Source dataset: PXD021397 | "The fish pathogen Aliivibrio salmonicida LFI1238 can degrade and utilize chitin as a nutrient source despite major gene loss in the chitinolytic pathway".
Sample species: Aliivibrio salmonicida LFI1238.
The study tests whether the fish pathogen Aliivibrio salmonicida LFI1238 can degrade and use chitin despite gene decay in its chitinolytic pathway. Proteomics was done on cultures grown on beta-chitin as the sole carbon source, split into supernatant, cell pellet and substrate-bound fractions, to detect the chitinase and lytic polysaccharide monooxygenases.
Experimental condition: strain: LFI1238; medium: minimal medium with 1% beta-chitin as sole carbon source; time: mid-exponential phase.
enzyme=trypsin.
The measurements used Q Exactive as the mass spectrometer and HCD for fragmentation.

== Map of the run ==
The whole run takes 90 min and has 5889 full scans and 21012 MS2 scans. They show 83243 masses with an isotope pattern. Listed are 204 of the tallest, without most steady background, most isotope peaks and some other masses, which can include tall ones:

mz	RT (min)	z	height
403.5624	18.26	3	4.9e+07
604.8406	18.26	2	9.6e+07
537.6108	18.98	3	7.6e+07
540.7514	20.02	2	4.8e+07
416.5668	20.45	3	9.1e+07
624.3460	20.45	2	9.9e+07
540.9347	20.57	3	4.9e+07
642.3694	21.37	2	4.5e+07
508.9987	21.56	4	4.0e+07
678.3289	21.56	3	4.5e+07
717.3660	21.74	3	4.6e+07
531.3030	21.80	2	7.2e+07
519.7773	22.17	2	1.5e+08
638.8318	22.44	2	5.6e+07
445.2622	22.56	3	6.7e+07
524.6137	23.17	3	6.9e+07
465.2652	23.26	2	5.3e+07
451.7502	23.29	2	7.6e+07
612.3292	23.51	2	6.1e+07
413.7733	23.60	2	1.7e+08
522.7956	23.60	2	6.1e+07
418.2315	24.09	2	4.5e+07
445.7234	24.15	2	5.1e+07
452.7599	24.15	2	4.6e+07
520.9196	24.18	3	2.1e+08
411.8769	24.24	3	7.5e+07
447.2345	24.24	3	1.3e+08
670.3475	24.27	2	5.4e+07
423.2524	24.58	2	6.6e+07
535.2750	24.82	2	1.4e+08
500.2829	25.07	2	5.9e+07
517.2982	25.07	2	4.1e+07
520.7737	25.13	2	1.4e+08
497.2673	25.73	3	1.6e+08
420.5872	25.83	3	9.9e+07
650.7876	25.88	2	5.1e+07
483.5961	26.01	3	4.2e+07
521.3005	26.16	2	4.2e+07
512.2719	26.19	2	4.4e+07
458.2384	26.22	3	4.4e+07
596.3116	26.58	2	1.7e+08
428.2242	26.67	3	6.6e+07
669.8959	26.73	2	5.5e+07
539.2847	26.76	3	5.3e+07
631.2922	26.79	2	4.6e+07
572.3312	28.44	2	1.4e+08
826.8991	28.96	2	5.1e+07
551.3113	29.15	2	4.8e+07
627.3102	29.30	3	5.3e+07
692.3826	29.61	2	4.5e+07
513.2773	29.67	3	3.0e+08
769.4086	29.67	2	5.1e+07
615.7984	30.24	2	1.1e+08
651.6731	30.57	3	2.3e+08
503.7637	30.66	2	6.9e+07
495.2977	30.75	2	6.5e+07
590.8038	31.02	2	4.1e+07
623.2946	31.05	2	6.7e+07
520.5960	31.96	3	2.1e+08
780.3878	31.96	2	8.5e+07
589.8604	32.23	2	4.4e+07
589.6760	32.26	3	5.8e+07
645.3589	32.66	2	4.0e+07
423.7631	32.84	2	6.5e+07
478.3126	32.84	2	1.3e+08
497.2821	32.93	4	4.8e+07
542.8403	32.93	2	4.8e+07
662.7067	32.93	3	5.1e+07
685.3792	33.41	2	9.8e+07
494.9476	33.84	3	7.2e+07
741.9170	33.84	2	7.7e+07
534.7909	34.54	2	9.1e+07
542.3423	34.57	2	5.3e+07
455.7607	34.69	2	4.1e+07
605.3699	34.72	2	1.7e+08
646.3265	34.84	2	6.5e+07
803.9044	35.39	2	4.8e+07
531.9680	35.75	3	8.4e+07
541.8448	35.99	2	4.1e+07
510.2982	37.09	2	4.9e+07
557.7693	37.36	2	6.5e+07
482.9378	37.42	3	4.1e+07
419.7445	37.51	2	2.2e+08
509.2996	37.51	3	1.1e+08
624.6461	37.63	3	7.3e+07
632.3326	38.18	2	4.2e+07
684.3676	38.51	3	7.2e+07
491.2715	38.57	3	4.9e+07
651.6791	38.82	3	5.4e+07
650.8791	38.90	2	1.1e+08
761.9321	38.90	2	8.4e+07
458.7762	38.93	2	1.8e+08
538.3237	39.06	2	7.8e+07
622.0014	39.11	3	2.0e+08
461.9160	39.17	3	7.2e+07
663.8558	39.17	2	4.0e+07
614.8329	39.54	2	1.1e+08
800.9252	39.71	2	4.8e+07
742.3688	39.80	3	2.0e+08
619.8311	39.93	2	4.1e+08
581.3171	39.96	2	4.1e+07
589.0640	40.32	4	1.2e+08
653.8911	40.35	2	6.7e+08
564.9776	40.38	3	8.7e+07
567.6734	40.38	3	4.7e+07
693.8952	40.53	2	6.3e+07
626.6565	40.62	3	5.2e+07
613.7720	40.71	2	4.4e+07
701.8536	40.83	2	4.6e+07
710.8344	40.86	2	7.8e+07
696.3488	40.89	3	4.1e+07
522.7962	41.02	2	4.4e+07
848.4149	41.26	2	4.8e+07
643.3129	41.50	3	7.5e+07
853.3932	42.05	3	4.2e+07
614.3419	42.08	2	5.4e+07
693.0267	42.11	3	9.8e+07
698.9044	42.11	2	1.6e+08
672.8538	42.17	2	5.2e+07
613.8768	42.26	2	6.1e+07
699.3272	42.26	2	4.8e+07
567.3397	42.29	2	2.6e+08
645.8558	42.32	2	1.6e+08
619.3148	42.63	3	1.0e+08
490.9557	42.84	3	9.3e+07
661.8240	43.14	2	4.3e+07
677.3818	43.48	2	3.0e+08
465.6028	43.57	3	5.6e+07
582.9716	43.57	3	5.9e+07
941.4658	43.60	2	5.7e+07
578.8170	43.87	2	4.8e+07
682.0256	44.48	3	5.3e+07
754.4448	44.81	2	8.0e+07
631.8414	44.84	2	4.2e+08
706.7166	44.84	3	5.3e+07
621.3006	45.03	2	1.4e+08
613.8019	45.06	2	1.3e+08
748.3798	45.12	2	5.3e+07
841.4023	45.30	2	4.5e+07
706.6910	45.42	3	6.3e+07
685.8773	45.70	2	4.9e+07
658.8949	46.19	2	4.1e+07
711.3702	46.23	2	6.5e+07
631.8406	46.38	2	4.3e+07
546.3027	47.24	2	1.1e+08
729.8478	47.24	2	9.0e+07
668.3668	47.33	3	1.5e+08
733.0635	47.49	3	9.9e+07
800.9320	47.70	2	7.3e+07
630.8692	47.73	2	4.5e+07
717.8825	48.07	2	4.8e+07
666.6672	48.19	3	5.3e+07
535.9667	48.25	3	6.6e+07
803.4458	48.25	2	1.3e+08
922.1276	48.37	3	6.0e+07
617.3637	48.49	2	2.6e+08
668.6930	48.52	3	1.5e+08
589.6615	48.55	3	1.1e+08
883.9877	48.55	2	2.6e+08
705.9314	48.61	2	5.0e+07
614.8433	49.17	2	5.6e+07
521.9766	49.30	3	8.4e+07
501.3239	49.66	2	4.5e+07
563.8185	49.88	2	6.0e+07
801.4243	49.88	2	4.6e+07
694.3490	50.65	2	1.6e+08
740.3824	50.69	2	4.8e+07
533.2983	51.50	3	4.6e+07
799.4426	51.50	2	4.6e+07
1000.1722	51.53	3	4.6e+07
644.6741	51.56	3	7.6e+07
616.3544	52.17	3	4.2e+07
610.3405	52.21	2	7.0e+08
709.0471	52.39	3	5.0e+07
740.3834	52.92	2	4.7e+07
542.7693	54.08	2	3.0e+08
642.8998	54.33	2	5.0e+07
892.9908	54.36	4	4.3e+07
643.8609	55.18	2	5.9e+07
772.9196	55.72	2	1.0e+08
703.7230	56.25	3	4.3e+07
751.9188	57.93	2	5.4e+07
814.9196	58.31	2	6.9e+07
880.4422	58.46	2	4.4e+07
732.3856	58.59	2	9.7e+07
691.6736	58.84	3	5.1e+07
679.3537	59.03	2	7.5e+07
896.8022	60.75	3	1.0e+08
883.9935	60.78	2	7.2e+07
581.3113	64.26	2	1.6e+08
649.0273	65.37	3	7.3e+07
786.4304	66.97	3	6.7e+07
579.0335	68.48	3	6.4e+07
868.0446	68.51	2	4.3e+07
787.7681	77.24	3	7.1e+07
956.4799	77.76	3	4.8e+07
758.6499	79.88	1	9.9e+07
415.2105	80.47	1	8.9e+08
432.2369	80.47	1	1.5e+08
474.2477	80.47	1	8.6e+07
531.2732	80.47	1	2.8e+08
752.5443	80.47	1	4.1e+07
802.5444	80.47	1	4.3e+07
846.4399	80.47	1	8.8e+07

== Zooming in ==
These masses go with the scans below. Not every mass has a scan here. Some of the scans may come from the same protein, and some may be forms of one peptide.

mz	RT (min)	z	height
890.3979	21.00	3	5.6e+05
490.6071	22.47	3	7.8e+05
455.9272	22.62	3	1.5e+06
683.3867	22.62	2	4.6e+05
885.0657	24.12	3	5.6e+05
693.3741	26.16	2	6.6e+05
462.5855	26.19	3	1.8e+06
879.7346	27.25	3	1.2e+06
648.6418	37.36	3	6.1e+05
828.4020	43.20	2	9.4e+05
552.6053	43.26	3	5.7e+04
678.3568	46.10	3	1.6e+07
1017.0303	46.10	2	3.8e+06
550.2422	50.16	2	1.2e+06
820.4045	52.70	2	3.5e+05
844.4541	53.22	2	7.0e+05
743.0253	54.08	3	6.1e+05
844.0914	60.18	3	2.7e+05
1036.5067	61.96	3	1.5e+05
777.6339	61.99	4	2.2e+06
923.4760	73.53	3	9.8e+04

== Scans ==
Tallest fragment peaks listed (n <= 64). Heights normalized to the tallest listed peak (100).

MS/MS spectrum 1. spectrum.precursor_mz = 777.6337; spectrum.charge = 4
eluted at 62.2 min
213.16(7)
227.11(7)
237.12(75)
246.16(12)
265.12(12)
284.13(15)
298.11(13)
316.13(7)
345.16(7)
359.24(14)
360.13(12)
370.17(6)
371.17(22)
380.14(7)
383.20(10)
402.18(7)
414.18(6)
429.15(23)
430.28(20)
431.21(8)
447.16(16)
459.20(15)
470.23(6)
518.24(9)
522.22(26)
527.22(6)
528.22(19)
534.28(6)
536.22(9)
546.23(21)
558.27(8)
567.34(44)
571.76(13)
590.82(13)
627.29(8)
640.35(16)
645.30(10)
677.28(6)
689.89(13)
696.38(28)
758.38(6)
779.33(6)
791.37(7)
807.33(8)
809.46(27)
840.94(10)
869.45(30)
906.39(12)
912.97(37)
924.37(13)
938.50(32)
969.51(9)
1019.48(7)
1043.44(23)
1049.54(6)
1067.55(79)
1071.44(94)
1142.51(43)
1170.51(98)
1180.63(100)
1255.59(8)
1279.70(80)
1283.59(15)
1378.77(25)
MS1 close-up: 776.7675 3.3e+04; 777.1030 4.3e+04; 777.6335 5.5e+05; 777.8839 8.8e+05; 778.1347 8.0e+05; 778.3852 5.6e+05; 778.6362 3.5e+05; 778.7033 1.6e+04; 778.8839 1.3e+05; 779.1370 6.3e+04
Suggested sequence: TYDTDRDGFVISGGGGMVVIEELEHALAR 0.99
Explained peaks: 213.16 -> int. VI, 237.12 -> a2, 246.16 -> y2, 265.12 -> b2, 345.16 -> int. GGMV, 359.24 -> y3, 380.14 -> b3, 430.28 -> y4, 527.22 -> b9-H2O(2+), 534.28 -> y9(2+), 536.22 -> b9(2+), 567.34 -> y5, 590.82 -> y10(2+), 640.35 -> y11(2+), 689.89 -> y12(2+), 696.38 -> y6, 809.46 -> y7, 840.94 -> y16(2+), 869.45 -> y17(2+), 906.39 -> b18-NH3(2+), 912.97 -> y18(2+), 924.37 -> b8, 938.50 -> y8, 969.51 -> y19(2+), 1043.44 -> a9, 1049.54 -> y9-H2O, 1067.55 -> y9, 1071.44 -> b9, 1142.51 -> a10, 1170.51 -> b10, 1180.63 -> y10, 1255.59 -> a11, 1279.70 -> y11, 1283.59 -> b11, 1378.77 -> y12

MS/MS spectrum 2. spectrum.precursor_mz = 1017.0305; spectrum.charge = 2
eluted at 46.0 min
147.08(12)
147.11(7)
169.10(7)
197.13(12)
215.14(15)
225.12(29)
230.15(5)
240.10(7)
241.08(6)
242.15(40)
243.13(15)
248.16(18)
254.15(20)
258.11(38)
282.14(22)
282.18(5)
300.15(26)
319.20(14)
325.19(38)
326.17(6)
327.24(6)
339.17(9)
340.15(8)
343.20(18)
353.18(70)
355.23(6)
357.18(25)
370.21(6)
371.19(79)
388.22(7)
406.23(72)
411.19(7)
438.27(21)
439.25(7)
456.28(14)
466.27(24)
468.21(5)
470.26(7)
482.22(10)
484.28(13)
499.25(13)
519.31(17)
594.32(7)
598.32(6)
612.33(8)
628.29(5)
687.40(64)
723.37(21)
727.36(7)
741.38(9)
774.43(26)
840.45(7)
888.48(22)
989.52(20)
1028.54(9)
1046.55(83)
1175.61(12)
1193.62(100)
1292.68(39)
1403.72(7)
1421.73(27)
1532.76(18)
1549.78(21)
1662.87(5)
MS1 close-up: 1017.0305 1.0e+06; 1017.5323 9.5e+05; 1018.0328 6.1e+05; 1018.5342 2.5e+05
Suggested sequence: ELGAIQEVFGTNSPAISATK 0.99
Explained peaks: 147.11 -> y1, 169.10 -> int. PA, 215.14 -> a2, 225.12 -> b2-H2O, 230.15 -> y2-H2O, 240.10 -> int. QE-H2O, 242.15 -> int. IQ, 243.13 -> b2, 248.16 -> y2, 258.11 -> int. QE, 282.14 -> b3-H2O, 282.18 -> int. PAI, 300.15 -> b3, 319.20 -> y3, 339.17 -> int. QEV-H2O, 343.20 -> a4, 353.18 -> b4-H2O, 355.23 -> int. LGAI, 357.18 -> int. QEV, 370.21 -> int. GAIQ, 371.19 -> b4, 388.22 -> y4-H2O, 406.23 -> y4, 456.28 -> a5, 466.27 -> b5-H2O, 470.26 -> int. IQEV, 484.28 -> b5, 519.31 -> y5, 594.32 -> b6-H2O, 612.33 -> b6, 687.40 -> y7, 723.37 -> b7-H2O, 741.38 -> b7, 774.43 -> y8, 840.45 -> b8, 888.48 -> y9, 989.52 -> y10, 1028.54 -> y11-H2O, 1046.55 -> y11, 1175.61 -> y12-H2O, 1193.62 -> y12, 1292.68 -> y13, 1403.72 -> y14-H2O, 1421.73 -> y14, 1532.76 -> y15-NH3, 1549.78 -> y15, 1662.87 -> y16

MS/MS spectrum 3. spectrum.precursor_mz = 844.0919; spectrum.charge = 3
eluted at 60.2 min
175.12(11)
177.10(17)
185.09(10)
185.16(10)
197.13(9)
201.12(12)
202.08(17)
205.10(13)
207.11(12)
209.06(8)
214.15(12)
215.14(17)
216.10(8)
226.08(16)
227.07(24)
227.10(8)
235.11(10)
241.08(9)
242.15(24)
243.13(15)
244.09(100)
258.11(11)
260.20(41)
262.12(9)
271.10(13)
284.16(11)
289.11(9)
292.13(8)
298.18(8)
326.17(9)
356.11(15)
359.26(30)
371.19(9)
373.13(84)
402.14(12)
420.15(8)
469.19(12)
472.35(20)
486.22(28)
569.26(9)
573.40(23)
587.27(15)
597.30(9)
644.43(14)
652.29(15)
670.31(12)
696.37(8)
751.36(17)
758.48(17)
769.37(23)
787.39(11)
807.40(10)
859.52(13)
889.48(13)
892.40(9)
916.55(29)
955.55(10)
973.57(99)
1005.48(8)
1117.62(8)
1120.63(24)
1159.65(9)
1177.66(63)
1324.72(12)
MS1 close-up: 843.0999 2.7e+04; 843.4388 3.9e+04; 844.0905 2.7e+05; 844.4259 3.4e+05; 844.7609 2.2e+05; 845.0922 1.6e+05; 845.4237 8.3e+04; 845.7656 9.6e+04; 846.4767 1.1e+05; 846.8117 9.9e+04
Suggested sequence: DQELTTVMSNSFGFGGTNATLVIK 0.99
Explained peaks: 177.10 -> int. FG-CO, 197.13 -> int. LT-H2O, 201.12 -> int. TV, 202.08 -> int. SN, 205.10 -> int. FG, 207.11 -> int. SF-CO, 215.14 -> int. LT, 216.10 -> a2, 226.08 -> b2-H2O, 227.07 -> b2-NH3, 235.11 -> int. SF, 243.13 -> int. EL, 244.09 -> b2, 258.11 -> int. QE, 260.20 -> y2, 262.12 -> int. GFG, 271.10 -> int. SNS-H2O, 289.11 -> int. SNS, 292.13 -> int. SFG, 356.11 -> b3-NH3, 359.26 -> y3, 371.19 -> int. QEL, 373.13 -> b3, 420.15 -> int. MSNS, 469.19 -> b4-NH3, 472.35 -> y4, 486.22 -> b4, 569.26 -> b5-H2O, 573.40 -> y5, 587.27 -> b5, 644.43 -> y6, 670.31 -> b6-H2O, 758.48 -> y7, 769.37 -> b7-H2O, 787.39 -> b7, 859.52 -> y8, 916.55 -> y9, 955.55 -> y10-H2O, 973.57 -> y10, 1120.63 -> y11, 1159.65 -> y12-H2O, 1177.66 -> y12, 1324.72 -> y13

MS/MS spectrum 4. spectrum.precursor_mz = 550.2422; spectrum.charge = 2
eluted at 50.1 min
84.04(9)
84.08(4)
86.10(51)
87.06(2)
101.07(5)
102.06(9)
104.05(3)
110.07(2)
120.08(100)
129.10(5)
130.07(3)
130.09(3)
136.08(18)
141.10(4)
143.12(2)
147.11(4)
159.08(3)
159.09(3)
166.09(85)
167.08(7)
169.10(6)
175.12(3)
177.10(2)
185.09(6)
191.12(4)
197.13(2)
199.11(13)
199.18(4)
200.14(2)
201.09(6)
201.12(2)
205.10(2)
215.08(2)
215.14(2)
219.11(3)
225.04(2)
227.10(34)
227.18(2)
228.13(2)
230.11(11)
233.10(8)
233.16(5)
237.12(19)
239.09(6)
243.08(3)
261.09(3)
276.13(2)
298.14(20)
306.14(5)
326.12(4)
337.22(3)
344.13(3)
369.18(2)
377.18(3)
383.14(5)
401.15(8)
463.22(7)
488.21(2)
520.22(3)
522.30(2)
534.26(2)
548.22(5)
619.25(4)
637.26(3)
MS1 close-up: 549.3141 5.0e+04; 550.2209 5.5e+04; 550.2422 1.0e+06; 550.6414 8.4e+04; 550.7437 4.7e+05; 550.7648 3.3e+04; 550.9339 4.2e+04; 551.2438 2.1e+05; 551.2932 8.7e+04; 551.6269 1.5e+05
Suggested sequence: EMTGFAPEAF 0.99
Explained peaks: 84.04 -> Imm-E-H2O, 102.06 -> a1, 104.05 -> Imm-M, 120.08 -> Imm-F, 141.10 -> int. AP-CO, 159.08 -> int. TG, 166.09 -> y1, 169.10 -> int. AP, 177.10 -> int. GF-CO, 199.11 -> int. PE-CO, 201.09 -> int. EA, 205.10 -> int. GF, 219.11 -> y2-H2O, 227.10 -> int. PE, 233.10 -> a2, 237.12 -> y2, 243.08 -> b2-H2O, 261.09 -> b2, 276.13 -> int. GFA, 298.14 -> int. APE, 306.14 -> int. TGF, 344.13 -> b3-H2O, 369.18 -> int. APEA, 377.18 -> int. TGFA, 401.15 -> b4-H2O, 463.22 -> y4, 534.26 -> y5, 548.22 -> b5-H2O, 619.25 -> b6-H2O, 637.26 -> b6

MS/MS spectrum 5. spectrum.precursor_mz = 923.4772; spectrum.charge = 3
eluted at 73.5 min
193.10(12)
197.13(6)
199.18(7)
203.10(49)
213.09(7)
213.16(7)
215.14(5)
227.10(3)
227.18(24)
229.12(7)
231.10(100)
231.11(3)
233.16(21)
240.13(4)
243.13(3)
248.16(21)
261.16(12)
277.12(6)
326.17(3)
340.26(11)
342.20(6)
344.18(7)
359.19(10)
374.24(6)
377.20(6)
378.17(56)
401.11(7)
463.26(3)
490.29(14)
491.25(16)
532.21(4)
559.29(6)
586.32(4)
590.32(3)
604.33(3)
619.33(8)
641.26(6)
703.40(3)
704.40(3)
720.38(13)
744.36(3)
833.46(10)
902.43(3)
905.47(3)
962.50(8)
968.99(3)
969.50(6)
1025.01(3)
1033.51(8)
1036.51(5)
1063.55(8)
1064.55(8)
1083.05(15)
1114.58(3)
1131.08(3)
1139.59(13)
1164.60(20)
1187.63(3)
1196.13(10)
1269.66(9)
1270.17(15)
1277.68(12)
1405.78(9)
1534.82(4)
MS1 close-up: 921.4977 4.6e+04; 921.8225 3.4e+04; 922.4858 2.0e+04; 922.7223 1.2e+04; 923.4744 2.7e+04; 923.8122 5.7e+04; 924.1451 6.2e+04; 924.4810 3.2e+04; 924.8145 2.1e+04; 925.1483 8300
Suggested sequence: TEFILVEEC[Carbamidomethyl]IEKLTTELTELETK 0.99
Explained peaks: 197.13 -> int. LT-H2O, 199.18 -> int. IL-CO, 203.10 -> a2, 213.09 -> b2-H2O, 213.16 -> int. LV, 215.14 -> int. LT, 227.18 -> int. IL, 229.12 -> int. VE, 231.10 -> b2, 233.16 -> int. FI-CO, 243.13 -> int. IE, 248.16 -> y2, 261.16 -> int. FI, 277.12 -> int. EF, 326.17 -> int. TEL-H2O, 342.20 -> int. LVE, 344.18 -> int. TEL, 359.19 -> y3-H2O, 374.24 -> int. FIL, 377.20 -> y3, 378.17 -> b3, 463.26 -> a4, 490.29 -> y4, 491.25 -> b4, 532.21 -> int. EEC[Carbamidomethyl]I, 586.32 -> b5-H2O, 604.33 -> b5, 619.33 -> y5, 703.40 -> b6, 720.38 -> y6, 833.46 -> y7, 962.50 -> y8, 968.99 -> y16(2+), 969.50 -> y16(2+) isotope, 1033.51 -> y17(2+), 1063.55 -> y9, 1064.55 -> y9 isotope, 1083.05 -> y18(2+), 1139.59 -> y19(2+), 1164.60 -> y10, 1196.13 -> y20(2+), 1269.66 -> y21(2+), 1270.17 -> y21(2+) isotope, 1277.68 -> y11, 1405.78 -> y12, 1534.82 -> y13

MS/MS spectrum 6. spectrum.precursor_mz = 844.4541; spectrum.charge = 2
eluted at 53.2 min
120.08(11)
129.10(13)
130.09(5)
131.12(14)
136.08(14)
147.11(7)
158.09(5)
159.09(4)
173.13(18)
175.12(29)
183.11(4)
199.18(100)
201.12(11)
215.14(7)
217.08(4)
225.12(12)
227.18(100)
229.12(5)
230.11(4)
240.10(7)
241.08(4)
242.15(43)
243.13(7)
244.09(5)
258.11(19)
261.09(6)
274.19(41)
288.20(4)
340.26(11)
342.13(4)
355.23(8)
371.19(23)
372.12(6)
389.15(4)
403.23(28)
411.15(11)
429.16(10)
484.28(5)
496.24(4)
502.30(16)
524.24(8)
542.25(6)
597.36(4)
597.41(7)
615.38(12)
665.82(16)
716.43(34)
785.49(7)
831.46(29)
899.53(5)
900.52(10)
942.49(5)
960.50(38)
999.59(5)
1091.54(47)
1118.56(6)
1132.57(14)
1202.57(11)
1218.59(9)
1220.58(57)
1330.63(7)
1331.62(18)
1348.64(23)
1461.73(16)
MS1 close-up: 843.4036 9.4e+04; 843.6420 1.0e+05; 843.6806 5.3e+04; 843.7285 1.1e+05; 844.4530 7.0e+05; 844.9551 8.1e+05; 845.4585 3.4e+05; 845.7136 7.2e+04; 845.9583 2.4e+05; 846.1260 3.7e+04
Suggested sequence: LIIQEMEDTLVEVR 0.99
Explained peaks: 158.09 -> y1-NH3, 175.12 -> y1, 199.18 -> a2, 201.12 -> int. VE-CO, 215.14 -> int. TL, 217.08 -> int. DT, 227.18 -> b2, 229.12 -> int. VE, 230.11 -> int. QE-CO, 240.10 -> int. QE-H2O, 242.15 -> int. IQ, 258.11 -> int. QE, 261.09 -> int. EM, 274.19 -> y2, 340.26 -> b3, 355.23 -> int. IIQ, 371.19 -> int. IQE, 389.15 -> int. QEM, 403.23 -> y3, 484.28 -> int. IIQE, 502.30 -> y4, 597.36 -> b5, 615.38 -> y5, 665.82 -> y11-H2O(2+), 716.43 -> y6, 831.46 -> y7, 942.49 -> y8-H2O, 960.50 -> y8, 1091.54 -> y9, 1202.57 -> y10-H2O, 1220.58 -> y10, 1330.63 -> y11-H2O, 1331.62 -> y11-NH3, 1348.64 -> y11, 1461.73 -> y12

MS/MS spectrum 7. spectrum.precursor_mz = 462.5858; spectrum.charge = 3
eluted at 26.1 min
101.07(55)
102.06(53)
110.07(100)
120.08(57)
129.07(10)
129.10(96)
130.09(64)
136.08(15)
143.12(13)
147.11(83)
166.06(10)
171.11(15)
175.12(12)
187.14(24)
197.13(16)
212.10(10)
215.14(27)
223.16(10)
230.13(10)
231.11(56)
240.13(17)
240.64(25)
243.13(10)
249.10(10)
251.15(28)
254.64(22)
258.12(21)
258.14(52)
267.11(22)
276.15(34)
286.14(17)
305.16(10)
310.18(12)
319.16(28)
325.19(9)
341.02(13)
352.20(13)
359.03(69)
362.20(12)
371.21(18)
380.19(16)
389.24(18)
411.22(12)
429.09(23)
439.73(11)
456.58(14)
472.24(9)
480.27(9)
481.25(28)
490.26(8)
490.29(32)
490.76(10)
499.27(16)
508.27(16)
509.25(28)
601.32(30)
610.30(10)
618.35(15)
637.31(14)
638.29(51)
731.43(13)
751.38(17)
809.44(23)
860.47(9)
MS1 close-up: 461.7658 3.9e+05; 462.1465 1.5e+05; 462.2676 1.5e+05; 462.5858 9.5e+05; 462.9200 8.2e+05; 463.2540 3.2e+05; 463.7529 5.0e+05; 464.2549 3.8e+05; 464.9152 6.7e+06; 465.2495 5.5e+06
Suggested sequence: QFLHEIQTLEK 0.99
Explained peaks: 101.07 -> a1, 102.06 -> Imm-E, 110.07 -> Imm-H, 120.08 -> Imm-F, 129.10 -> y1-H2O, 130.09 -> y1-NH3, 147.11 -> y1, 187.14 -> int. TL-CO, 197.13 -> int. TL-H2O, 215.14 -> int. TL, 223.16 -> int. LH-CO, 243.13 -> int. EI, 249.10 -> int. HE-H2O, 251.15 -> int. LH, 254.64 -> b4-H2O(2+), 258.12 -> b2-H2O, 258.14 -> y2-H2O, 267.11 -> int. HE, 276.15 -> y2, 319.16 -> b5-H2O(2+), 371.21 -> b3-H2O, 380.19 -> int. LHE, 389.24 -> y3, 439.73 -> b7-H2O(2+), 456.58 -> precursor-H2O(3+), 472.24 -> int. EIQT, 490.26 -> b8-H2O(2+), 490.29 -> y4, 490.76 -> b8-H2O(2+) isotope, 508.27 -> b4-H2O, 509.25 -> b4-NH3, 601.32 -> y5-NH3, 618.35 -> y5, 637.31 -> b5-H2O, 638.29 -> b5-NH3, 731.43 -> y6, 751.38 -> b6-NH3, 860.47 -> y7

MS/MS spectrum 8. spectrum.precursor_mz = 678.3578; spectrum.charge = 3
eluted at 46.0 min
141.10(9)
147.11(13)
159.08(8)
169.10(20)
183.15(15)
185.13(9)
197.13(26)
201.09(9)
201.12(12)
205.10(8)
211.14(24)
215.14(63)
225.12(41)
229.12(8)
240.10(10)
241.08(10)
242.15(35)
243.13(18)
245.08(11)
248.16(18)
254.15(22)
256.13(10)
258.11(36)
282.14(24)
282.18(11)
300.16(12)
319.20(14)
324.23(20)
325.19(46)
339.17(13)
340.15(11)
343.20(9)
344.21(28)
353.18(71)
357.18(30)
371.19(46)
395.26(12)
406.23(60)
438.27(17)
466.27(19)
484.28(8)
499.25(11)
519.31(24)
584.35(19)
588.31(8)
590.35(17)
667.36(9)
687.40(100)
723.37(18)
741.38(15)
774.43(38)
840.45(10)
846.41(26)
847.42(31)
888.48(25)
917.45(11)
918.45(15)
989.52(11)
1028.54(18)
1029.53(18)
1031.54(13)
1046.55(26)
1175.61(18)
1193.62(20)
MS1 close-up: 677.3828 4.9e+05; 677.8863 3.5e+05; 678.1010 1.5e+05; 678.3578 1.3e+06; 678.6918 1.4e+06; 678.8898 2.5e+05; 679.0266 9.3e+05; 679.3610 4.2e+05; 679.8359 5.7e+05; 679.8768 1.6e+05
The same neutral mass as scan 2, at another charge and at about the same time. Shared peaks include scan 2's y4, y5, y7, y8, y9, y10, y11 and y12.
Suggested sequence: ELGAIQEVFGTNSPAISATK 0.99
Explained peaks: 141.10 -> int. PA-CO, 147.11 -> y1, 159.08 -> int. GT, 169.10 -> int. PA, 185.13 -> int. AI, 201.12 -> int. IS, 205.10 -> int. FG, 215.14 -> a2, 225.12 -> b2-H2O, 229.12 -> int. EV, 240.10 -> int. QE-H2O, 242.15 -> int. IQ, 243.13 -> b2, 248.16 -> y2, 256.13 -> int. SPA, 258.11 -> int. QE, 282.14 -> b3-H2O, 282.18 -> int. PAI, 300.16 -> b3, 319.20 -> y3, 339.17 -> int. QEV-H2O, 343.20 -> a4, 344.21 -> y7(2+), 353.18 -> b4-H2O, 357.18 -> int. QEV, 371.19 -> b4, 406.23 -> y4, 466.27 -> b5-H2O, 484.28 -> b5, 519.31 -> y5, 588.31 -> y12-H2O(2+), 590.35 -> y6, 687.40 -> y7, 723.37 -> b7-H2O, 741.38 -> b7, 774.43 -> y8, 840.45 -> b8, 888.48 -> y9, 989.52 -> y10, 1028.54 -> y11-H2O, 1029.53 -> y11-NH3, 1046.55 -> y11, 1175.61 -> y12-H2O, 1193.62 -> y12

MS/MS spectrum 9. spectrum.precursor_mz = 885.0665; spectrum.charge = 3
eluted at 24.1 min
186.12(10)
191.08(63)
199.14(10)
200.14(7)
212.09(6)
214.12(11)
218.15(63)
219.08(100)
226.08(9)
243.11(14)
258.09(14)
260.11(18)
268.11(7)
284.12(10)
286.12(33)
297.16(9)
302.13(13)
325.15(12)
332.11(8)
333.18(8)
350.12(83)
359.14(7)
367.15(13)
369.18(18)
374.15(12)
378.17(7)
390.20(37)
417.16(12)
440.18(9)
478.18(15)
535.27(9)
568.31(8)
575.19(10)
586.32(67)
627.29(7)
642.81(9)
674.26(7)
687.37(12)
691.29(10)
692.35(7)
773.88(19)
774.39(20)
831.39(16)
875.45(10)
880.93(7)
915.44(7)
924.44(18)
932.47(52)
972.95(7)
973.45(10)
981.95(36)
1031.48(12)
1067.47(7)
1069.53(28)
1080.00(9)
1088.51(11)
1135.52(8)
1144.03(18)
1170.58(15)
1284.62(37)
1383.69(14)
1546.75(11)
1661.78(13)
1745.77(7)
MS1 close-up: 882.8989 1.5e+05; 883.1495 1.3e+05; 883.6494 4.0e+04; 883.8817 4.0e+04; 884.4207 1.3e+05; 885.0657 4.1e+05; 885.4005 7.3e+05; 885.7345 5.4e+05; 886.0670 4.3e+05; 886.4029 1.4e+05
Suggested sequence: M[Oxidation]AMQNVDSVDYVNTHGTSTPVGDAK 0.98
Explained peaks: 186.12 -> int. NV-CO, 191.08 -> a2, 200.14 -> y2-H2O, 214.12 -> int. NV, 218.15 -> y2, 219.08 -> b2, 243.11 -> int. QN, 260.11 -> int. MQ, 284.12 -> int. VDS-H2O, 286.12 -> b3-CH4SO, 302.13 -> int. VDS, 332.11 -> b3-H2O, 333.18 -> y3, 350.12 -> b3, 369.18 -> int. PVGD, 374.15 -> int. MQN, 378.17 -> int. VDY, 390.20 -> y4, 417.16 -> int. DSVD, 478.18 -> b4, 535.27 -> y11(2+), 568.31 -> y6-H2O, 575.19 -> b5-NH3, 586.32 -> y6, 627.29 -> b6-CH4SO, 642.81 -> y13(2+), 674.26 -> b6-NH3, 687.37 -> y7, 691.29 -> b6, 692.35 -> y14(2+), 773.88 -> y15(2+), 831.39 -> y16(2+), 875.45 -> y9, 880.93 -> y17(2+), 915.44 -> y10-NH3, 924.44 -> y18(2+), 932.47 -> y10, 972.95 -> y19-H2O(2+), 973.45 -> y19-NH3(2+), 981.95 -> y19(2+), 1031.48 -> y20(2+), 1069.53 -> y11, 1080.00 -> y21-NH3(2+), 1088.51 -> y21(2+), 1144.03 -> y22-NH3(2+), 1170.58 -> y12, 1284.62 -> y13, 1383.69 -> y14, 1546.75 -> y15, 1661.78 -> y16

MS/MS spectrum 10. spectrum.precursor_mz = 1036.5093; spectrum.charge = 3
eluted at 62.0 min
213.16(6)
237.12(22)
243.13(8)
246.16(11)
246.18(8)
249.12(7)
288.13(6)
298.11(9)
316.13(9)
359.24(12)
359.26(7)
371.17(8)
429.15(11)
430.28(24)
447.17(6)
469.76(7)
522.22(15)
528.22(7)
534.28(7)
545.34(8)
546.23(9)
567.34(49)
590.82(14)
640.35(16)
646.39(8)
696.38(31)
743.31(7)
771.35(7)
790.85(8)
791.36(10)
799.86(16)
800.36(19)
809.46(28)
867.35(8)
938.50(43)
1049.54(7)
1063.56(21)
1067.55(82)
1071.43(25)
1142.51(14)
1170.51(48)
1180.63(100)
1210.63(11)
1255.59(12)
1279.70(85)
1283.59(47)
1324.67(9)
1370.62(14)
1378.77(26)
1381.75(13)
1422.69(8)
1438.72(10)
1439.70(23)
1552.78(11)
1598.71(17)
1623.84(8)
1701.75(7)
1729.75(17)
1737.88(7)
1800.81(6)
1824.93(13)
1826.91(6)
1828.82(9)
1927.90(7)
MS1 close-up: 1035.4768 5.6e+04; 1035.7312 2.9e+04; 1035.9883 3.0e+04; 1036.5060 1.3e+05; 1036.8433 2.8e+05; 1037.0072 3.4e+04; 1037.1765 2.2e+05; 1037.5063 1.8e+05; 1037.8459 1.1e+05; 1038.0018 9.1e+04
The same neutral mass as scan 1, at another charge and at about the same time. Shared peaks include that scan's y8, y9, y9(2+), y10, y10(2+), y11, y11(2+) and y12.
Suggested sequence: TYDTDRDGFVISGGGGMVVIEELEHALAR 0.99
Explained peaks: 213.16 -> int. VI, 237.12 -> a2, 243.13 -> int. IE, 246.16 -> y2, 359.24 -> y3, 430.28 -> y4, 469.76 -> y8(2+), 534.28 -> y9(2+), 567.34 -> y5, 590.82 -> y10(2+), 640.35 -> y11(2+), 696.38 -> y6, 771.35 -> b15(2+), 790.85 -> b16-H2O(2+), 791.36 -> b16-H2O(2+) isotope, 799.86 -> b16(2+), 800.36 -> b16(2+) isotope, 809.46 -> y7, 867.35 -> b7, 938.50 -> y8, 1049.54 -> y9-H2O, 1067.55 -> y9, 1071.43 -> b9, 1142.51 -> a10, 1170.51 -> b10, 1180.63 -> y10, 1255.59 -> a11, 1279.70 -> y11, 1283.59 -> b11, 1370.62 -> b12, 1378.77 -> y12, 1422.69 -> b27-H2O(2+), 1598.71 -> b16, 1623.84 -> y15, 1701.75 -> a17, 1729.75 -> b17, 1737.88 -> y17, 1800.81 -> a18, 1824.93 -> y18, 1828.82 -> b18
Likely also present: FTDSAINNFGSSWTWLVK/2 at m/z 1037.01, with 246.18 -> y2, 249.12 -> b2, 359.26 -> y3, 522.22 -> b5, 545.34 -> y4, 646.39 -> y5, 1063.56 -> y9, 1210.63 -> y10, 1324.67 -> y11, 1438.72 -> y12

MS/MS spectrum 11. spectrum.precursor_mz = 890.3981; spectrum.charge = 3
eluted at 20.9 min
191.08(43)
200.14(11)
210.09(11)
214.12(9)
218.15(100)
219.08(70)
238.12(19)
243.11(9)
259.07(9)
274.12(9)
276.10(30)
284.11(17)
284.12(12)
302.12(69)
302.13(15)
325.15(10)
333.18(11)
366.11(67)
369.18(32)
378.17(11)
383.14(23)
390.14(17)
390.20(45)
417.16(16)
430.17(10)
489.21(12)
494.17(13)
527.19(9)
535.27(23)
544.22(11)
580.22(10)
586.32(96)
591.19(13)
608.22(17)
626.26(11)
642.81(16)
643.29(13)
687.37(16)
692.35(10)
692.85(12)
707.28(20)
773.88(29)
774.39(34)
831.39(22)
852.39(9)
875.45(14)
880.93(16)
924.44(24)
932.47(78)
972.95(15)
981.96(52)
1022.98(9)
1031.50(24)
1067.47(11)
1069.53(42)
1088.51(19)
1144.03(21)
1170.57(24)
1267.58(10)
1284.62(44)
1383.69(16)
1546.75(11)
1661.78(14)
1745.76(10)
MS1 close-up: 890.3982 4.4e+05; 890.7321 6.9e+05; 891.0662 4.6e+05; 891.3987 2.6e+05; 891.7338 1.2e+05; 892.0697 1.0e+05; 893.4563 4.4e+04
Compared with scan 9, the neutral mass is about 15.99 Da heavier. Shared peaks include scan 9's y15(2+), y16, y16(2+), y17(2+), y18(2+), y19(2+), y20(2+) and y21(2+). Shifted by that mass: that scan's b3 to 366.11, b4 to 494.17, b6 to 707.28.
Suggested sequence: M[Oxidation]AM[Oxidation]QNVDSVDYVNTHGTSTPVGDAK 0.99
Explained peaks: 191.08 -> a2, 200.14 -> y2-H2O, 214.12 -> int. NV, 218.15 -> y2, 219.08 -> b2, 243.11 -> int. QN, 276.10 -> int. M[Oxidation]Q, 284.12 -> int. VDS-H2O, 302.12 -> b3-CH4SO, 302.13 -> int. VDS, 333.18 -> y3, 366.11 -> b3, 369.18 -> int. PVGD, 378.17 -> int. VDY, 390.14 -> int. M[Oxidation]QN, 390.20 -> y4, 417.16 -> int. DSVD, 430.17 -> b4-CH4SO, 489.21 -> int. M[Oxidation]QNV, 494.17 -> b4, 535.27 -> y11(2+), 544.22 -> b5-CH4SO, 580.22 -> a5, 586.32 -> y6, 591.19 -> b5-NH3, 608.22 -> b5, 642.81 -> y13(2+), 643.29 -> b6-CH4SO, 687.37 -> y7, 692.35 -> y14(2+), 692.85 -> y14(2+) isotope, 707.28 -> b6, 773.88 -> y15(2+), 831.39 -> y16(2+), 875.45 -> y9, 880.93 -> y17(2+), 924.44 -> y18(2+), 932.47 -> y10, 972.95 -> y19-H2O(2+), 981.96 -> y19(2+), 1022.98 -> y20-NH3(2+), 1031.50 -> y20(2+), 1069.53 -> y11, 1088.51 -> y21(2+), 1144.03 -> y22-NH3(2+), 1170.57 -> y12, 1267.58 -> y13-NH3, 1284.62 -> y13, 1383.69 -> y14, 1546.75 -> y15, 1661.78 -> y16

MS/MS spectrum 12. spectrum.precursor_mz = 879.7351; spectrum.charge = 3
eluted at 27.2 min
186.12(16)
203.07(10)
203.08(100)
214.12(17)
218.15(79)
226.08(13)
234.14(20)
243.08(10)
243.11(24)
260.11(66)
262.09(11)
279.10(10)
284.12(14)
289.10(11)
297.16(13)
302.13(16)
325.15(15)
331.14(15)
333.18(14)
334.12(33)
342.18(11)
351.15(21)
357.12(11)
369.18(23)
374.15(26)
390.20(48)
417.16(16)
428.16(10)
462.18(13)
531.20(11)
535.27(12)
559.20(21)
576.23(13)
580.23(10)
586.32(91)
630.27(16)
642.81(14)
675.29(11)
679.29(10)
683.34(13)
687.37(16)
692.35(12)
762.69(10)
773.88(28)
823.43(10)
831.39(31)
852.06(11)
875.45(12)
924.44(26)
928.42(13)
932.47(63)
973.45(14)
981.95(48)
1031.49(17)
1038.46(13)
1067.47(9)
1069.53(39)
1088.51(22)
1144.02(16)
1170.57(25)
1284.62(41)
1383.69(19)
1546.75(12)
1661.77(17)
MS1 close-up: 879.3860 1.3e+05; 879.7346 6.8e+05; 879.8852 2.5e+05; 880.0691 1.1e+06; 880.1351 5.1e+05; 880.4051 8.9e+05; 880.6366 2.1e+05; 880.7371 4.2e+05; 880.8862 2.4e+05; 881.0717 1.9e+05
Against scan 9, the neutral mass is about 15.99 Da lighter. The peaks in common include scan 9's y15, y15(2+), y16, y16(2+), y18(2+), y19(2+), y20(2+) and y21(2+). Moved by the same mass: scan 9's b2 to 203.08, b3 to 334.12, b4 to 462.18, b6 to 675.29.
Suggested sequence: MAMQNVDSVDYVNTHGTSTPVGDAK 0.99
Explained peaks: 186.12 -> int. NV-CO, 203.07 -> int. DS, 203.08 -> b2, 214.12 -> int. NV, 218.15 -> y2, 243.11 -> int. QN, 260.11 -> int. MQ, 279.10 -> int. DY, 284.12 -> int. VDS-H2O, 302.13 -> int. VDS, 331.14 -> int. AMQ, 333.18 -> y3, 334.12 -> b3, 342.18 -> int. QNV, 369.18 -> int. PVGD, 374.15 -> int. MQN, 390.20 -> y4, 417.16 -> int. DSVD, 462.18 -> b4, 535.27 -> y11(2+), 559.20 -> b5-NH3, 576.23 -> b5, 586.32 -> y6, 642.81 -> y13(2+), 675.29 -> b6, 683.34 -> y14-H2O(2+), 687.37 -> y7, 692.35 -> y14(2+), 773.88 -> y15(2+), 831.39 -> y16(2+), 875.45 -> y9, 924.44 -> y18(2+), 932.47 -> y10, 973.45 -> y19-NH3(2+), 981.95 -> y19(2+), 1031.49 -> y20(2+), 1069.53 -> y11, 1088.51 -> y21(2+), 1170.57 -> y12, 1284.62 -> y13, 1383.69 -> y14, 1546.75 -> y15, 1661.77 -> y16

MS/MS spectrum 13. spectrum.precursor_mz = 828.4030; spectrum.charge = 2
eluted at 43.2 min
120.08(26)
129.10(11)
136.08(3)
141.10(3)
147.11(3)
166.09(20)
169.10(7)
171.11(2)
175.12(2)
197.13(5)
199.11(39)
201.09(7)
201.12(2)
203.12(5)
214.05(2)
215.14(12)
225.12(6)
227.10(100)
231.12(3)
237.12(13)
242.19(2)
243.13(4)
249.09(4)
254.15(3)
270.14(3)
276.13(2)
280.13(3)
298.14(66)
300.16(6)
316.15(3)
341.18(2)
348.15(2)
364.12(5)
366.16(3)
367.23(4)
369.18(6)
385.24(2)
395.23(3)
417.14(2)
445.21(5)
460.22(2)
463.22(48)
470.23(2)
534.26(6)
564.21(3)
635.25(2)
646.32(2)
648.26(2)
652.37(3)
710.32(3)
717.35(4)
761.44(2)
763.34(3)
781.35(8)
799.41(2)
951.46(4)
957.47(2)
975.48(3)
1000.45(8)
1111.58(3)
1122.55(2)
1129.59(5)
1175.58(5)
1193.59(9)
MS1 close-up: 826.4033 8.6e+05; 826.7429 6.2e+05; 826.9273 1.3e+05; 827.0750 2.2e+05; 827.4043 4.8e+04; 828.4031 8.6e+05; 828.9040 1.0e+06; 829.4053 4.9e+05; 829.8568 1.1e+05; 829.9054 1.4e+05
Against scan 4, this peptide measures about 556.32 Da heavier. Recurring here: that scan's y1, y2, y4 and y5. Moved by the same mass: scan 4's b6 to 1193.59 (b11 here).
Suggested sequence: ELGLKEM[Oxidation]TGFAPEAF 0.99
Explained peaks: 120.08 -> Imm-F, 166.09 -> y1, 215.14 -> a2, 225.12 -> b2-H2O, 237.12 -> y2, 243.13 -> b2, 276.13 -> int. GFA, 280.13 -> int. APE-H2O, 298.14 -> int. APE, 300.16 -> b3, 348.15 -> y3-H2O, 366.16 -> y3, 369.18 -> int. APEA, 395.23 -> b4-H2O, 445.21 -> y4-H2O, 463.22 -> y4, 534.26 -> y5, 652.37 -> b6-H2O, 799.41 -> b7-H2O, 957.47 -> b9-H2O, 975.48 -> b9, 1122.55 -> b10, 1129.59 -> b11-CH4SO, 1175.58 -> b11-H2O, 1193.59 -> b11

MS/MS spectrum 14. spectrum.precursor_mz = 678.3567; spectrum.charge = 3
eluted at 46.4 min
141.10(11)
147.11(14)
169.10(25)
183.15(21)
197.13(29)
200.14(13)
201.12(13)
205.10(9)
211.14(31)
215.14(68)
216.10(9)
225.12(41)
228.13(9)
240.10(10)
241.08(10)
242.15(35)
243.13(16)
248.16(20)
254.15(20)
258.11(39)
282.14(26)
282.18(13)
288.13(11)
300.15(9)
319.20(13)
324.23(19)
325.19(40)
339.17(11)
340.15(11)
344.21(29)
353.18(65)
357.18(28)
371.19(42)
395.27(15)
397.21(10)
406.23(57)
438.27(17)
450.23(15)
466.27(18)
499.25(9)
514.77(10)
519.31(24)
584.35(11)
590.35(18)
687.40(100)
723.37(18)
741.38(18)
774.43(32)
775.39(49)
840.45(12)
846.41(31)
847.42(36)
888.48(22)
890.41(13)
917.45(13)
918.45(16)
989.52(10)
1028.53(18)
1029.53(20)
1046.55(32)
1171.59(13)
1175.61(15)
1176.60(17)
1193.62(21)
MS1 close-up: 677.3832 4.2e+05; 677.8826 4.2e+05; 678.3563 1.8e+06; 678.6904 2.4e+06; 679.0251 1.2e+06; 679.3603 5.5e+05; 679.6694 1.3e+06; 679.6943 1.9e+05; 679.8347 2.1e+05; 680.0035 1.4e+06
Same neutral mass as scan 2, at another charge and at about the same time. Recurring here: scan 2's y4, y5, y7, y8, y9, y10, y11 and y12.
Suggested sequence: ELGAIQEVFGTNSPAISATK 0.99
Explained peaks: 141.10 -> int. PA-CO, 147.11 -> y1, 169.10 -> int. PA, 201.12 -> int. IS, 205.10 -> int. FG, 215.14 -> a2, 216.10 -> int. TN, 225.12 -> b2-H2O, 240.10 -> int. QE-H2O, 242.15 -> int. IQ, 243.13 -> b2, 248.16 -> y2, 258.11 -> int. QE, 282.14 -> b3-H2O, 282.18 -> int. PAI, 300.15 -> b3, 319.20 -> y3, 339.17 -> int. QEV-H2O, 344.21 -> y7(2+), 353.18 -> b4-H2O, 357.18 -> int. QEV, 371.19 -> b4, 406.23 -> y4, 466.27 -> b5-H2O, 514.77 -> y11-H2O(2+), 519.31 -> y5, 590.35 -> y6, 687.40 -> y7, 723.37 -> b7-H2O, 741.38 -> b7, 774.43 -> y8, 840.45 -> b8, 888.48 -> y9, 989.52 -> y10, 1028.53 -> y11-H2O, 1029.53 -> y11-NH3, 1046.55 -> y11, 1175.61 -> y12-H2O, 1176.60 -> y12-H2O isotope, 1193.62 -> y12

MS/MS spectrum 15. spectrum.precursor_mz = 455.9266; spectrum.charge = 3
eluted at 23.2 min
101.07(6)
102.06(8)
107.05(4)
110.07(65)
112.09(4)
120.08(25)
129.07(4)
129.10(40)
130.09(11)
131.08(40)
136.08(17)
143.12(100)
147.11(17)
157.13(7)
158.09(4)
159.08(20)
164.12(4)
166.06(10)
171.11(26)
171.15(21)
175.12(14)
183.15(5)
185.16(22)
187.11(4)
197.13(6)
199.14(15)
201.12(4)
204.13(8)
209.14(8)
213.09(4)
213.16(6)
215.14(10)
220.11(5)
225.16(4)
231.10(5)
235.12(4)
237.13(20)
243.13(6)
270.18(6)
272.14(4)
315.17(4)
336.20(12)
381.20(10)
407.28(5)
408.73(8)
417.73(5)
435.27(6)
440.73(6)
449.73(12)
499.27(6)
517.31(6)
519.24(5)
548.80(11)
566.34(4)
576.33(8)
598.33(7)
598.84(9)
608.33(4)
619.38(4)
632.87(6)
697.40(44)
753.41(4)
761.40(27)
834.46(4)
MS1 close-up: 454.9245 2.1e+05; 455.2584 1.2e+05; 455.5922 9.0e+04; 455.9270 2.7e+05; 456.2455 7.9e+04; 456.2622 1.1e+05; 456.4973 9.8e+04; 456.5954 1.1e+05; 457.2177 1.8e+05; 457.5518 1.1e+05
Suggested sequence: GLVVVHPM[Oxidation]TALGR 0.99
Explained peaks: 110.07 -> Imm-H, 112.09 -> Imm-R-NH3, 143.12 -> a2, 158.09 -> y1-NH3, 171.11 -> b2, 175.12 -> y1, 270.18 -> b3, 336.20 -> int. VVH, 381.20 -> y7(2+), 417.73 -> y8-CH4SO(2+), 435.27 -> int. VVVH, 440.73 -> y8-H2O(2+), 449.73 -> y8(2+), 499.27 -> y9(2+), 517.31 -> y5, 548.80 -> y10(2+), 566.34 -> y11-CH4SO(2+), 598.33 -> y11(2+), 598.84 -> y11(2+) isotope, 697.40 -> y7-CH4SO, 761.40 -> y7, 834.46 -> y8-CH4SO

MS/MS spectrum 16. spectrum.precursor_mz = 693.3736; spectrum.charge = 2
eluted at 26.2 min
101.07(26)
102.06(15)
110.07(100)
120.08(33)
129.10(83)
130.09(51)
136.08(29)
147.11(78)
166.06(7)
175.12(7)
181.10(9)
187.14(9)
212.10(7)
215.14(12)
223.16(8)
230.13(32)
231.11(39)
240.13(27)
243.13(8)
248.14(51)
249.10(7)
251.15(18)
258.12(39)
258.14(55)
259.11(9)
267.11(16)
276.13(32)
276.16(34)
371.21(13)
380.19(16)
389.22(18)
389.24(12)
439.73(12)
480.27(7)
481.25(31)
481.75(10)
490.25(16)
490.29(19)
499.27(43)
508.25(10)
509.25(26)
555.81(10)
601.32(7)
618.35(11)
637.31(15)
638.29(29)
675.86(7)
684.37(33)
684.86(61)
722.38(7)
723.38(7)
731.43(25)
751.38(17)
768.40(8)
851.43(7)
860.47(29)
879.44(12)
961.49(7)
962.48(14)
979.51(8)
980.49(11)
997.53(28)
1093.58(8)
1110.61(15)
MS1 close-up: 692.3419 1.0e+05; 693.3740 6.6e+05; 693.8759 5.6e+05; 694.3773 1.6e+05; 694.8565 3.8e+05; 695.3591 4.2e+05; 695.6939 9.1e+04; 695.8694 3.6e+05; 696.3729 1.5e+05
The same neutral mass as scan 7, in a different charge state and at about the same time. Recurring here: that scan's y1, y2, y3, y4, y5, y6 and y7.
Suggested sequence: QFLHEIQTLEK 0.99
Explained peaks: 101.07 -> a1, 102.06 -> Imm-E, 110.07 -> Imm-H, 120.08 -> Imm-F, 129.10 -> y1-H2O, 130.09 -> y1-NH3, 147.11 -> y1, 187.14 -> int. TL-CO, 215.14 -> int. TL, 223.16 -> int. LH-CO, 243.13 -> int. EI, 248.14 -> a2, 249.10 -> int. HE-H2O, 251.15 -> int. LH, 258.12 -> b2-H2O, 258.14 -> y2-H2O, 259.11 -> b2-NH3, 267.11 -> int. HE, 276.13 -> b2, 276.16 -> y2, 371.21 -> b3-H2O, 380.19 -> int. LHE, 389.22 -> b3, 389.24 -> y3, 439.73 -> b7-H2O(2+), 490.25 -> b8-H2O(2+), 490.29 -> y4, 508.25 -> int. HEIQ, 509.25 -> b4-NH3, 555.81 -> y9(2+), 601.32 -> y5-NH3, 618.35 -> y5, 637.31 -> b5-H2O, 638.29 -> b5-NH3, 684.37 -> precursor-H2O(2+), 684.86 -> precursor-NH3(2+), 731.43 -> y6, 751.38 -> b6-NH3, 768.40 -> b6, 860.47 -> y7, 879.44 -> b7-NH3, 979.51 -> b8-H2O, 980.49 -> b8-NH3

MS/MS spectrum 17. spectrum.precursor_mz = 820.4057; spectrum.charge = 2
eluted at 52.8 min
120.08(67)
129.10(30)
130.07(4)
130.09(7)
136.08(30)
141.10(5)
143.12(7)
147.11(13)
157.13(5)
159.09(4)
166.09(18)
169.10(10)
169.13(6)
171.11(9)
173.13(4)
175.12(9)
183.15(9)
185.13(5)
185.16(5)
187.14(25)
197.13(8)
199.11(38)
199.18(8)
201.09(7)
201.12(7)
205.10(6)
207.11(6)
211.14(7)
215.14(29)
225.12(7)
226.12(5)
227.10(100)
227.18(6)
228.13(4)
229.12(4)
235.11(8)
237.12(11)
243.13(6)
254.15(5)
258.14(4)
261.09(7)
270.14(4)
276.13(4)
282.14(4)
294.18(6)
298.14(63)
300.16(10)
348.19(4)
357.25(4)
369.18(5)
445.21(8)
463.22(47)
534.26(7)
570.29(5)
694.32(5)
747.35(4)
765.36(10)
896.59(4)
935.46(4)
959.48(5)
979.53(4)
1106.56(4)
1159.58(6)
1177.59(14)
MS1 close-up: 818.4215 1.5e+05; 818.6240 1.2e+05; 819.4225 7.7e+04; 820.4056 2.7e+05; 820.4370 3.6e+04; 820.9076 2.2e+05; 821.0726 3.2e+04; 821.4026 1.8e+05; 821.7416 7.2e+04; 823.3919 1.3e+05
Relative to scan 13, the neutral mass is about 15.99 Da lighter. The peaks in common include scan 13's b2, b3, y1, y2, y4 and y5. Shifted by that mass: scan 13's b9 to 959.48, b10 to 1106.56, b11 to 1177.59.
Suggested sequence: ELGLKEMTGFAPEAF 0.99
Explained peaks: 120.08 -> Imm-F, 166.09 -> y1, 215.14 -> a2, 225.12 -> b2-H2O, 237.12 -> y2, 243.13 -> b2, 276.13 -> int. GFA, 282.14 -> b3-H2O, 298.14 -> int. APE, 300.16 -> b3, 369.18 -> int. APEA, 445.21 -> y4-H2O, 463.22 -> y4, 534.26 -> y5, 959.48 -> b9, 1106.56 -> b10, 1159.58 -> b11-H2O, 1177.59 -> b11

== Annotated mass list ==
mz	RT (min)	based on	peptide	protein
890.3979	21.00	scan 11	M[Oxidation]AM[Oxidation]QNVDSVDYVNTHGTSTPVGDAK	fabB
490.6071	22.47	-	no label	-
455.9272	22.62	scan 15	GLVVVHPM[Oxidation]TALGR	YibL family ribosome-associated protein (B6EQ06)
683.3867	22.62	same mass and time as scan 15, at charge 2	GLVVVHPM[Oxidation]TALGR	YibL family ribosome-associated protein (B6EQ06)
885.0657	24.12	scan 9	M[Oxidation]AMQNVDSVDYVNTHGTSTPVGDAK	fabB
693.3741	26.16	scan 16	QFLHEIQTLEK	YibL family ribosome-associated protein (B6EQ06)
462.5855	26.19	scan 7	QFLHEIQTLEK	YibL family ribosome-associated protein (B6EQ06)
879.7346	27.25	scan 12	MAMQNVDSVDYVNTHGTSTPVGDAK	fabB
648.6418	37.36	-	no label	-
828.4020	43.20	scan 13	ELGLKEM[Oxidation]TGFAPEAF	YibL family ribosome-associated protein (B6EQ06)
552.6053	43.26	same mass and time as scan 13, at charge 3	ELGLKEM[Oxidation]TGFAPEAF	YibL family ribosome-associated protein (B6EQ06)
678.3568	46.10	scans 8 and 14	ELGAIQEVFGTNSPAISATK	fabB
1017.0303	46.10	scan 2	ELGAIQEVFGTNSPAISATK	fabB
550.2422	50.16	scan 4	EMTGFAPEAF	YibL family ribosome-associated protein (B6EQ06)
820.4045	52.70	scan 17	ELGLKEMTGFAPEAF	YibL family ribosome-associated protein (B6EQ06)
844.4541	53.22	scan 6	LIIQEMEDTLVEVR	pspA
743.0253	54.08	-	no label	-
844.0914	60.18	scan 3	DQELTTVMSNSFGFGGTNATLVIK	fabB
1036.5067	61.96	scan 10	TYDTDRDGFVISGGGGMVVIEELEHALAR	fabB
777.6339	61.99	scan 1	TYDTDRDGFVISGGGGMVVIEELEHALAR	fabB
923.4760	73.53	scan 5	TEFILVEEC[Carbamidomethyl]IEKLTTELTELETK	pspA

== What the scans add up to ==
- Scans 1, 2, 3, 8, 9, 10, 11, 12 and 14: 4 peptides of 3-oxoacyl-[acyl-carrier-protein] synthase 1 (fabB, B6EIW2). These scans cover residues 219-247, 281-325 and 376-399 of its 403 residues.
- Scans 4, 7, 13, 15, 16 and 17: 4 peptides of YibL family ribosome-associated protein (VSAL_II0013, B6EQ06). These scans cover residues 35-45 and 91-118 of its 118 residues.
- Scans 5 and 6: 2 peptides of Phage shock protein A (pspA, B6ERA4). These scans cover residues 31-44 and 106-128 of its 221 residues.